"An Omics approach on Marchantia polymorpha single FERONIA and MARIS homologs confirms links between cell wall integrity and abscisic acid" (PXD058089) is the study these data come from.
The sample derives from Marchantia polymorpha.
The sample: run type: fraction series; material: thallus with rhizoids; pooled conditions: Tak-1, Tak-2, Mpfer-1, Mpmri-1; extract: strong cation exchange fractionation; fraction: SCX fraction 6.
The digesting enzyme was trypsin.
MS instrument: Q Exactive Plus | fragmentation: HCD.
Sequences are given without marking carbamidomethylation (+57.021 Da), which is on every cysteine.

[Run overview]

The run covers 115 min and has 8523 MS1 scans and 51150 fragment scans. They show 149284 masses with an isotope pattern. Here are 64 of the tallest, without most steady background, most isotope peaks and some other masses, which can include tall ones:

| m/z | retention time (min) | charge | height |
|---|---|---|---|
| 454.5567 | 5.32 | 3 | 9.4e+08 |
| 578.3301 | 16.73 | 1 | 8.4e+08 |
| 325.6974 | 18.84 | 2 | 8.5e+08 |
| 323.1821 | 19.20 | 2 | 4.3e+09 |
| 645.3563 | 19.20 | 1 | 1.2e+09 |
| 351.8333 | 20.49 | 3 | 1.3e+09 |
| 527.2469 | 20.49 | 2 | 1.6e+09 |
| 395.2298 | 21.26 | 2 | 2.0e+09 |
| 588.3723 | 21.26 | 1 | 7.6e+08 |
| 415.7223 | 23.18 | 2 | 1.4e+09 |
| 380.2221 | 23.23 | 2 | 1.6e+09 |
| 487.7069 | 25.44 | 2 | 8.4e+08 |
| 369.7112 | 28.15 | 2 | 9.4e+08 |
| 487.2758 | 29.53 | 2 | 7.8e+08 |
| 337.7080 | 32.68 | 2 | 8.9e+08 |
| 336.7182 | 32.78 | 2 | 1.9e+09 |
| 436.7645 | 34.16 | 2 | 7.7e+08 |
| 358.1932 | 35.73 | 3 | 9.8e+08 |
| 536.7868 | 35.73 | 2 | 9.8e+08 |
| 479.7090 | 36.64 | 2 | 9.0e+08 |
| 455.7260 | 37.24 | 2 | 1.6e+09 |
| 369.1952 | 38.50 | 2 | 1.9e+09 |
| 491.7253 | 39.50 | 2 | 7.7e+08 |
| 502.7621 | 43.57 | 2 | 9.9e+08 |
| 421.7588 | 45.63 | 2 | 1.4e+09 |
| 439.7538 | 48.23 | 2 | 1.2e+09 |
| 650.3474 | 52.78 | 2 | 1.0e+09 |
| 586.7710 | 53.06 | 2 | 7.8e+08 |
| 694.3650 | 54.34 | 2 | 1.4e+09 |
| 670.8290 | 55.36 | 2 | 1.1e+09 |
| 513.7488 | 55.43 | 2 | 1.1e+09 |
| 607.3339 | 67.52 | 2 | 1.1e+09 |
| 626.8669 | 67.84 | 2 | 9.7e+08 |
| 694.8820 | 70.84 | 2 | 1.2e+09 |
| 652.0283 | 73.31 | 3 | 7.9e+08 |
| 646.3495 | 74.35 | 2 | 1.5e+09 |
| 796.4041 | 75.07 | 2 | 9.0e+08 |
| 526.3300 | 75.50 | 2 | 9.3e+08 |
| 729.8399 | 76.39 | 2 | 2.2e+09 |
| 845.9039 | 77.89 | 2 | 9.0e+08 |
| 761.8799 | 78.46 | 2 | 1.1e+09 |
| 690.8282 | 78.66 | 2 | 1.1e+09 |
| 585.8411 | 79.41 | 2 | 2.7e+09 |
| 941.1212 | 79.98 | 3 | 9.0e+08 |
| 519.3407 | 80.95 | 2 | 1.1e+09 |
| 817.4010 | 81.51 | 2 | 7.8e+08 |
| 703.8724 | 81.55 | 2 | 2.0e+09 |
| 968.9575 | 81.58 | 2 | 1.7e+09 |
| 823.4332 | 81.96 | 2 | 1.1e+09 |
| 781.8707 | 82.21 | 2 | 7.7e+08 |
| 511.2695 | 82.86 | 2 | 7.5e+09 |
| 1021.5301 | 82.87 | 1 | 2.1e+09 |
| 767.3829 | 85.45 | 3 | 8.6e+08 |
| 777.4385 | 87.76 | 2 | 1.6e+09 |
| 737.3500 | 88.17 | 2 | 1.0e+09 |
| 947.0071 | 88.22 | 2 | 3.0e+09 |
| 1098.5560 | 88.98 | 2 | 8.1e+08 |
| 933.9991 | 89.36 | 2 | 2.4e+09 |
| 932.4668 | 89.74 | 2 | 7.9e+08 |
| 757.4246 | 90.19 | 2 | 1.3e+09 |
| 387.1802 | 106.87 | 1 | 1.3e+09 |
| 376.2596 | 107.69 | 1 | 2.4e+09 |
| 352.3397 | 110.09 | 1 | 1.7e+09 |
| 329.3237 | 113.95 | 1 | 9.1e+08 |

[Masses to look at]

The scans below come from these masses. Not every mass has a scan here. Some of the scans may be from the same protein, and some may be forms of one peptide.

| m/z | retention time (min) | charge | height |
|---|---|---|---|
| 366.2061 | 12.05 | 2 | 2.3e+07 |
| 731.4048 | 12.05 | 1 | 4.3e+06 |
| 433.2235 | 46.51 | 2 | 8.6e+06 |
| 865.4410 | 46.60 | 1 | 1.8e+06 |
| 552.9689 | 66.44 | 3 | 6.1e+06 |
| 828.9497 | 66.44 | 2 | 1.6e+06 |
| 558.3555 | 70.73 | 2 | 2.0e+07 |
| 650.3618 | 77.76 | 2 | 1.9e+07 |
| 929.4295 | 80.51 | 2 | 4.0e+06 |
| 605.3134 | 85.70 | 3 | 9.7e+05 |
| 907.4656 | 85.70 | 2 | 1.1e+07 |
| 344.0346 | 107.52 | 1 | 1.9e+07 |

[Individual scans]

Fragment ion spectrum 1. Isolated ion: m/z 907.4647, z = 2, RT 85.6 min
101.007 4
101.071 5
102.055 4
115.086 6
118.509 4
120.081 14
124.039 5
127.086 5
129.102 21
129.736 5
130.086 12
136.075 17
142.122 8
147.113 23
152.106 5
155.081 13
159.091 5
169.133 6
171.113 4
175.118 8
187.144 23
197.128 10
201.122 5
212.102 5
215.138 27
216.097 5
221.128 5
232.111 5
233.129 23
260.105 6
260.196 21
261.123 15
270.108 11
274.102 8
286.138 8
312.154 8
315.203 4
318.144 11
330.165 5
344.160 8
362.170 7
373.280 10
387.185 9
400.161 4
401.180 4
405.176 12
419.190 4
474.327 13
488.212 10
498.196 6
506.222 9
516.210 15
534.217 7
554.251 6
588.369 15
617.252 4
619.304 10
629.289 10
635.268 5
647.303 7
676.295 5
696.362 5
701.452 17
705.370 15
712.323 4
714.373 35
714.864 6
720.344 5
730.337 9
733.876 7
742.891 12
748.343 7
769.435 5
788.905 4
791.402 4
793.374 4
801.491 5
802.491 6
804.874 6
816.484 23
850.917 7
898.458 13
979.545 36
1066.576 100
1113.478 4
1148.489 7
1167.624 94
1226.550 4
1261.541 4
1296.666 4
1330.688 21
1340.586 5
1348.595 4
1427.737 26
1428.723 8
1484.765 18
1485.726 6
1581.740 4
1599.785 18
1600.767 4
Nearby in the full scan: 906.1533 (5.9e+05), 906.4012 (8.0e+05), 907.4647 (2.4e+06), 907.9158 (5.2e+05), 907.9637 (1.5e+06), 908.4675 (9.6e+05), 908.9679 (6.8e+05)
Peak annotations: 147.113: y1 +K; 260.196: y2 +L; 373.280: y3 +L; 474.327: y4 +T; 588.369: y5 +N; 701.452: y6 +L; 816.484: y7 +D; 979.545: y8 +Y; 1066.576: y9 +S; 1167.624: y10 +T; 1330.688: y11 +Y; 1427.737: y12 +P; 714.373: y12++; 1484.765: y13 +G; 742.891: y13++; 1599.785: y14 +D; 850.917: y15++ +T; 215.138: b2 +LT; 330.165: b3 +D; 387.185: b4 +G; 647.303: b6 +PY; 748.343: b7 +T; 1113.478: b10 +SYD; 1226.550: b11 +L; 1340.586: b12 +N; 129.102: y1-H2O; 130.086: y1-NH3; 705.370: y12-H2O++; 733.876: y13-H2O++; 197.128: b2-H2O; 312.154: b3-H2O; 629.289: b6-H2O; 730.337: b7-H2O; 187.144: a2; 619.304: a6; 898.458: precursor-H2O++; 127.086: int(GP-CO); 155.081: int(GP); 216.097: int(NT); 233.129: int(PY-CO); 261.123: int(PY); 270.108: int(DGP); 274.102: int(TDG); 318.144: int(GPY); 344.160: int(PYT-H2O); 362.170: int(PYT); 419.190: int(GPYT); 506.222: int(YDLN); 136.075: immonium Y
Candidate peptides:
* LTDGPYTSYDLNTLLK | 0.99
From: NAD(P)-binding domain-containing protein (Mp_1g09850, A0AAF6ANF0)

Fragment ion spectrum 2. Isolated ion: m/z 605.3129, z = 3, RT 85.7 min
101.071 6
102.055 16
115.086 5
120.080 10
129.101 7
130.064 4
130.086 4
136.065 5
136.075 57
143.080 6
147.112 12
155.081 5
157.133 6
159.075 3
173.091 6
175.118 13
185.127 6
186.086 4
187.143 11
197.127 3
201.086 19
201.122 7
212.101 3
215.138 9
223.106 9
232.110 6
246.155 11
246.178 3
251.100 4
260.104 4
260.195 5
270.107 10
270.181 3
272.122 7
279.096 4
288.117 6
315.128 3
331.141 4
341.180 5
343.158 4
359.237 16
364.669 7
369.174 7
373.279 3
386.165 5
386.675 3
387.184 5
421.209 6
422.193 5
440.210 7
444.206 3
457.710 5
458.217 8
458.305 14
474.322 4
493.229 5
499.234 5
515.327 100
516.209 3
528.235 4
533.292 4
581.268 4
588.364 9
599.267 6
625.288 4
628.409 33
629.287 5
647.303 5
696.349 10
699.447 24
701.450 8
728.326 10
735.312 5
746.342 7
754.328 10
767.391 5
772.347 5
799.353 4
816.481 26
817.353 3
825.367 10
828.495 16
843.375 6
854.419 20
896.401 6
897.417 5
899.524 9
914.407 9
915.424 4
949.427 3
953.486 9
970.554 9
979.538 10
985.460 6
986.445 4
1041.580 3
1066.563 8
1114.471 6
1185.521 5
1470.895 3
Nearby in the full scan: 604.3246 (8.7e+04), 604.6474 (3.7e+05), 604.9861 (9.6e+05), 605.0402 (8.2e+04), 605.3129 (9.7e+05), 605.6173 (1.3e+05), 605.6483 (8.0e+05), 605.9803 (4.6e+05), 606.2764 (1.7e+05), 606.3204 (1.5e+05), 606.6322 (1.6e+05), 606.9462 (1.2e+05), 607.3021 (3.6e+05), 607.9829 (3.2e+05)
Same neutral mass as scan 1, at another charge and at about the same time. The peaks in common include scan 1's y2, y3, y4, y5, y6, y7, y8 and y9.
Peak annotations: 147.112: y1 +K; 260.195: y2 +L; 373.279: y3 +L; 187.143: y3++; 474.322: y4 +T; 588.364: y5 +N; 701.450: y6 +L; 816.481: y7 +D; 979.538: y8 +Y; 1066.563: y9 +S; 215.138: b2 +LT; 387.184: b4 +DG; 647.303: b6 +PY; 129.101: y1-H2O; 130.086: y1-NH3; 197.127: b2-H2O; 369.174: b4-H2O; 629.287: b6-H2O; 270.107: int(DGP); 343.158: int(DLN); 444.206: int(DLNT); 136.075: immonium Y
Candidate peptides:
* LTDGPYTSYDLNTLLK | 0.99
From: NAD(P)-binding domain-containing protein (Mp_1g09850, A0AAF6ANF0)

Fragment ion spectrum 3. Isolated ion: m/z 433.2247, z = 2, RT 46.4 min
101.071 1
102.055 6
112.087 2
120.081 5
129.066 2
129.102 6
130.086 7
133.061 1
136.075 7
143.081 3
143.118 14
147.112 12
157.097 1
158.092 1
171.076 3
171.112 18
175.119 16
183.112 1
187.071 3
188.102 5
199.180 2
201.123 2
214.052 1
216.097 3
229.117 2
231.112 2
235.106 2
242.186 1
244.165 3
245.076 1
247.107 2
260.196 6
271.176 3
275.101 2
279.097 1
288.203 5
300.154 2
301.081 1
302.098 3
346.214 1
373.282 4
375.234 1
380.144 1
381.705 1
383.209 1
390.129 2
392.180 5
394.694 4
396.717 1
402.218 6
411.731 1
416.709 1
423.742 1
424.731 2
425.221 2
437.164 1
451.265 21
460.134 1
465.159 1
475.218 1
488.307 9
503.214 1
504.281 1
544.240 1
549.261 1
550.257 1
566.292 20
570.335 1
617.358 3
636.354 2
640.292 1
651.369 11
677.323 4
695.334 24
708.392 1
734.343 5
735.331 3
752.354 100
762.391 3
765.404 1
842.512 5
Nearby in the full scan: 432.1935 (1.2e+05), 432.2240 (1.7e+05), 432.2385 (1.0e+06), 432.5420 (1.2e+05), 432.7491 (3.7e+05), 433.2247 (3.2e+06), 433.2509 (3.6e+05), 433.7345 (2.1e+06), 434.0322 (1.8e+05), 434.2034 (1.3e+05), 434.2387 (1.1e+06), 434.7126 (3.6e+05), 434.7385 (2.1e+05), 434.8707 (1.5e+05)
Peak annotations: 175.119: y1 +R; 288.203: y2 +L; 451.265: y3 +Y; 566.292: y4 +D; 695.334: y5 +E; 752.354: y6 +G; 171.112: b2 +LG; 300.154: b3 +E; 158.092: y1-NH3; 271.176: y2-NH3; 549.261: y4-NH3; 677.323: y5-H2O; 734.343: y6-H2O; 735.331: y6-NH3; 143.118: a2; 187.071: int(GE); 245.076: int(ED); 279.097: int(DY); 302.098: int(GED); 392.180: int(DYL); 465.159: int(GEDY); 102.055: immonium E; 112.087: immonium R-NH3; 136.075: immonium Y
Candidate peptides:
* LGEDYLR | 0.99
From: NAD(P)-binding domain-containing protein (Mp_1g09850, A0AAF6ANF0)

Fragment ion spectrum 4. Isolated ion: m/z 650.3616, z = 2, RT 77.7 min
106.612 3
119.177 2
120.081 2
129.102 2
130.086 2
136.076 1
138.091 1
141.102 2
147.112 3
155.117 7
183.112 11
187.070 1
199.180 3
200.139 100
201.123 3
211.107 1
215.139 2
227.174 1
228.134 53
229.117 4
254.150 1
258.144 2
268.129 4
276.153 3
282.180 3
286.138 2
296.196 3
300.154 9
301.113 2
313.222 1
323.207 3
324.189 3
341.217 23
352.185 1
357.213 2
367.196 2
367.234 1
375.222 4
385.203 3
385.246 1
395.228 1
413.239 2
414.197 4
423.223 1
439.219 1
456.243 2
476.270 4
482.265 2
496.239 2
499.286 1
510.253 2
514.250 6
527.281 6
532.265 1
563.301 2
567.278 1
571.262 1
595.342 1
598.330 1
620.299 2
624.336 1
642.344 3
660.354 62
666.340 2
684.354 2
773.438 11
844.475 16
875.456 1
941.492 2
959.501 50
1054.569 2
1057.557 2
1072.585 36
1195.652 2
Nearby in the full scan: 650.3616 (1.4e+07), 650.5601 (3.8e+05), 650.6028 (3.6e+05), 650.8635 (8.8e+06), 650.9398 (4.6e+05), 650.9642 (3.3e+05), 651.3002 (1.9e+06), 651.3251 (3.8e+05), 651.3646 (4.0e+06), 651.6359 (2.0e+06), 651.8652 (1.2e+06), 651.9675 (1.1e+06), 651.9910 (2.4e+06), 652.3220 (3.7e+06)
Peak annotations: 147.112: y1 +K; 276.153: y2 +E; 375.222: y3 +V; 476.270: y4 +T; 563.301: y5 +S; 660.354: y6 +P; 773.438: y7 +L; 844.475: y8 +A; 959.501: y9 +D; 1072.585: y10 +I; 228.134: b2 +NL; 341.217: b3 +I; 456.243: b4 +D; 527.281: b5 +A; 129.102: y1-H2O; 130.086: y1-NH3; 258.144: y2-H2O; 357.213: y3-H2O; 642.344: y6-H2O; 941.492: y9-H2O; 1054.569: y10-H2O; 211.107: b2-NH3; 323.207: b3-H2O; 324.189: b3-NH3; 439.219: b4-NH3; 510.253: b5-NH3; 200.139: a2; 313.222: a3; 499.286: a5; 183.112: int(TV-H2O); 187.070: int(DA); 199.180: int(LI-CO); 201.123: int(TV); 227.174: int(LI); 229.117: int(ID); 268.129: int(PST-H2O); 282.180: int(ALP); 286.138: int(PST); 300.154: int(IDA); 413.239: int(LIDA); 514.250: int(PSTVE)
Candidate peptides:
* NLIDALPSTVEK | 0.99
From: NAD(P)-binding domain-containing protein (Mp_1g09850, A0AAF6ANF0)

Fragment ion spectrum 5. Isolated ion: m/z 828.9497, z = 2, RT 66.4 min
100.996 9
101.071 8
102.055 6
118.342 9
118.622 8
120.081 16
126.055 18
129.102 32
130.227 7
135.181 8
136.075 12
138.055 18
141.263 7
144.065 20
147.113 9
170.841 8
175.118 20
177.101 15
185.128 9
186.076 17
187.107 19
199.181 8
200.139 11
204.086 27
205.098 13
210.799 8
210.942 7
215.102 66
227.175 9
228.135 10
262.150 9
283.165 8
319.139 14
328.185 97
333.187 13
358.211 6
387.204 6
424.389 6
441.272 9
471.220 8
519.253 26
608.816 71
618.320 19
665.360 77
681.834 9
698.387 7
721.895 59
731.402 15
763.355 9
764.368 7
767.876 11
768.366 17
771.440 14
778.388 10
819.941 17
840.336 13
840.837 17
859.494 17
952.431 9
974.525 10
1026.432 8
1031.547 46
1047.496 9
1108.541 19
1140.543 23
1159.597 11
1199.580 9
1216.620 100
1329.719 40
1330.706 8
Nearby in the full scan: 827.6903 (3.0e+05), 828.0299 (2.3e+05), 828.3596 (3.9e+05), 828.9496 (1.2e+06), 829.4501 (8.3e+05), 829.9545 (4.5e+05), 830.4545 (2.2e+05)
Peak annotations: 175.118: y1 +R; 262.150: y2 +S; 333.187: y3 +A; 519.253: y5 +GE; 618.320: y6 +V; 731.402: y7 +L; 859.494: y8 +K; 974.525: y9 +D; 1031.547: y10 +G; 1159.597: y11 +Q; 1216.620: y12 +G; 608.816: y12++; 1329.719: y13 +I; 665.360: y13++; 721.895: y14++ +I; 771.440: y15++ +V; 215.102: b2 +DV; 328.185: b3 +I; 441.272: b4 +I; 698.387: b14++; 1199.580: y12-NH3; 187.107: a2; 819.941: precursor-H2O++; 199.181: int(II-CO); 227.175: int(II); 101.071: immonium Q; 102.055: immonium E
Candidate peptides:
* DVIIGQGDKLVGEASR | 0.99
From: NAD(P)-binding domain-containing protein (Mp_1g09850, A0AAF6ANF0)

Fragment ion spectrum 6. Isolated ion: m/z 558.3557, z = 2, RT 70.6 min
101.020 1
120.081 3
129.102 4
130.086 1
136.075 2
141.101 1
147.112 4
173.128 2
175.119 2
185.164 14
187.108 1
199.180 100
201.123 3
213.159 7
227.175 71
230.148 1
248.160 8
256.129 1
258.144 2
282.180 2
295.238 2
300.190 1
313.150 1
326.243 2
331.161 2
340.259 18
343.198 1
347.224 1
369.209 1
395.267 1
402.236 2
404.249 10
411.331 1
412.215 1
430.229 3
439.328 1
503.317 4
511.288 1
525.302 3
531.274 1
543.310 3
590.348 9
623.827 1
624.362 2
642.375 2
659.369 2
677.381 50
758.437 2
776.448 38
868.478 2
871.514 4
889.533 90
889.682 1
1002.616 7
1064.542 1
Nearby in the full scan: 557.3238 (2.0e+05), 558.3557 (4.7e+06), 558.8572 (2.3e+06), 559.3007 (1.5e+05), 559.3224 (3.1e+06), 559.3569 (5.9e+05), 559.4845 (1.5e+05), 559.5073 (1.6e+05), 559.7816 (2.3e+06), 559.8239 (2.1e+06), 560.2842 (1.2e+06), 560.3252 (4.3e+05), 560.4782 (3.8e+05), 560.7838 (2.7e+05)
Peak annotations: 147.112: y1 +K; 248.160: y2 +T; 347.224: y3 +V; 404.249: y4 +G; 503.317: y5 +V; 590.348: y6 +S; 677.381: y7 +S; 776.448: y8 +V; 889.533: y9 +L; 1002.616: y10 +I; 227.175: b2 +II; 340.259: b3 +L; 439.328: b4 +V; 129.102: y1-H2O; 130.086: y1-NH3; 230.148: y2-H2O; 659.369: y7-H2O; 758.437: y8-H2O; 871.514: y9-H2O; 199.180: a2; 411.331: a4; 173.128: int(VT-CO); 185.164: int(LV-CO); 187.108: int(VS); 201.123: int(VT); 213.159: int(LV); 258.144: int(GVT); 282.180: int(LVS-H2O); 300.190: int(LVS); 326.243: int(ILV); 331.161: int(SSVG); 343.198: int(SVGV)
Candidate peptides:
* IILVSSVGVTK | 0.99
From: NAD(P)-binding domain-containing protein (Mp_1g09850, A0AAF6ANF0)

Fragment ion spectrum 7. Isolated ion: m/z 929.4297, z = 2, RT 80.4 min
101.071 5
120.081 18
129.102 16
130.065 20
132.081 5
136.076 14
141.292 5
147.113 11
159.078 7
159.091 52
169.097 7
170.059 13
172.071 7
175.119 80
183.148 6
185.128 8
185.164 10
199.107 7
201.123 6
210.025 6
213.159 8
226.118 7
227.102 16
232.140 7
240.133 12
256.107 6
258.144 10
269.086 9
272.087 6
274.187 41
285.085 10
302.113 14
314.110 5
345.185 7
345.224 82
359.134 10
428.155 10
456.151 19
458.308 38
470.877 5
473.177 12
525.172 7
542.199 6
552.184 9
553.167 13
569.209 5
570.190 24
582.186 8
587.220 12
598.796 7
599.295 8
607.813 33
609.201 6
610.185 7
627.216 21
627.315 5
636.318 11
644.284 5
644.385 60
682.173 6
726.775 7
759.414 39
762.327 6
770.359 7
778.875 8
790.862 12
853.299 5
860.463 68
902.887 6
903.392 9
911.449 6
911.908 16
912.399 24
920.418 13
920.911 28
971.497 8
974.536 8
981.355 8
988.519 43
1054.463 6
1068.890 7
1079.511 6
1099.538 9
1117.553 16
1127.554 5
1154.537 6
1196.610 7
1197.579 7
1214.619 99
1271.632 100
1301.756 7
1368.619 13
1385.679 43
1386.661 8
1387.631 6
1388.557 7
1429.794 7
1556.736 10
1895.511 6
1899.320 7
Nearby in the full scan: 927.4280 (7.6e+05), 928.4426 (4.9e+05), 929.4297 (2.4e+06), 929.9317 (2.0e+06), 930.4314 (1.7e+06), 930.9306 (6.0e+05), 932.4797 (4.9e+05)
Peak annotations: 175.119: y1 +R; 274.187: y2 +V; 345.224: y3 +A; 458.308: y4 +L; 644.385: y5 +W; 759.414: y6 +D; 860.463: y7 +T; 988.519: y8 +Q; 1117.553: y9 +E; 1214.619: y10 +P; 607.813: y10++; 1271.632: y11 +G; 636.318: y11++; 1385.679: y12 +N; 1556.736: y14 +GN; 778.875: y14++; 302.113: b2 +WD; 359.134: b3 +G; 473.177: b4 +N; 587.220: b5 +N; 971.497: y8-NH3; 1196.610: y10-H2O; 1197.579: y10-NH3; 599.295: y10-NH3++; 627.315: y11-H2O++; 770.359: y14-NH3++; 456.151: b4-NH3; 569.209: b5-H2O; 570.190: b5-NH3; 627.216: b6-NH3; 920.418: precursor-H2O++; 920.911: precursor-NH3++; 172.071: int(GN); 185.128: int(LA); 199.107: int(PE-CO); 227.102: int(PE); 101.071: immonium Q; 159.091: immonium W
Candidate peptides:
* WDGNNGPEQTDWLAVR | 0.99
From: NAD(P)-binding domain-containing protein (Mp_1g09850, A0AAF6ANF0)

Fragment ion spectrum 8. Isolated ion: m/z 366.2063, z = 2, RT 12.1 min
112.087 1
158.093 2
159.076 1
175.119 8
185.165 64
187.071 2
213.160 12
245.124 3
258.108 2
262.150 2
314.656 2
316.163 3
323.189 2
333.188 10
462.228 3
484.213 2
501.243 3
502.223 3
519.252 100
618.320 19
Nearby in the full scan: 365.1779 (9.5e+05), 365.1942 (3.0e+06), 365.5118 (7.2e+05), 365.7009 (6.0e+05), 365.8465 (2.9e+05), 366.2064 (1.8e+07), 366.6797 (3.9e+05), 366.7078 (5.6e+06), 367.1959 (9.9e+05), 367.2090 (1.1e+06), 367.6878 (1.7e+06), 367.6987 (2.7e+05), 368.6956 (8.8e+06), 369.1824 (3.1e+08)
Relative to scan 5, this peptide measures about 925.49 Da lighter. The peaks in common include that scan's y1, y2, y3, y5 and y6.
Peak annotations: 175.119: y1 +R; 262.150: y2 +S; 333.188: y3 +A; 462.228: y4 +E; 519.252: y5 +G; 618.320: y6 +V; 213.160: b2 +LV; 158.093: y1-NH3; 245.124: y2-NH3; 316.163: y3-NH3; 501.243: y5-H2O; 502.223: y5-NH3; 185.165: a2; 159.076: int(AS); 187.071: int(GE); 258.108: int(GEA); 112.087: immonium R-NH3
Candidate peptides:
* LVGEASR | 0.99
From: NAD(P)-binding domain-containing protein (Mp_1g09850, A0AAF6ANF0)

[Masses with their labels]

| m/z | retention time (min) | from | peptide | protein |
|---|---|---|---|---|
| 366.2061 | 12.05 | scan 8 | LVGEASR | NAD(P)-binding domain-containing protein (A0AAF6ANF0) |
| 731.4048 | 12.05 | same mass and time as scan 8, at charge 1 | LVGEASR | NAD(P)-binding domain-containing protein (A0AAF6ANF0) |
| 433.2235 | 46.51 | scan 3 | LGEDYLR | NAD(P)-binding domain-containing protein (A0AAF6ANF0) |
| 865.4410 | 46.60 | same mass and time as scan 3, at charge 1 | LGEDYLR | NAD(P)-binding domain-containing protein (A0AAF6ANF0) |
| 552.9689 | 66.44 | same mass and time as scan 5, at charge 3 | DVIIGQGDKLVGEASR | NAD(P)-binding domain-containing protein (A0AAF6ANF0) |
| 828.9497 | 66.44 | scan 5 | DVIIGQGDKLVGEASR | NAD(P)-binding domain-containing protein (A0AAF6ANF0) |
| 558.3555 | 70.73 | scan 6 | IILVSSVGVTK | NAD(P)-binding domain-containing protein (A0AAF6ANF0) |
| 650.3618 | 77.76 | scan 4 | NLIDALPSTVEK | NAD(P)-binding domain-containing protein (A0AAF6ANF0) |
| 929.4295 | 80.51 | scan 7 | WDGNNGPEQTDWLAVR | NAD(P)-binding domain-containing protein (A0AAF6ANF0) |
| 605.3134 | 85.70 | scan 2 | LTDGPYTSYDLNTLLK | NAD(P)-binding domain-containing protein (A0AAF6ANF0) |
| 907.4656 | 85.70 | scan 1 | LTDGPYTSYDLNTLLK | NAD(P)-binding domain-containing protein (A0AAF6ANF0) |
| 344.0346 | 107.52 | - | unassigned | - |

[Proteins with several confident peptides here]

- Scans 1, 2, 3, 4, 5, 6, 7 and 8: 7 peptides of NAD(P)-binding domain-containing protein (Mp_1g09850, A0AAF6ANF0). These scans cover residues 179-217, 237-243, 257-272 and 280-295 of its 344 residues.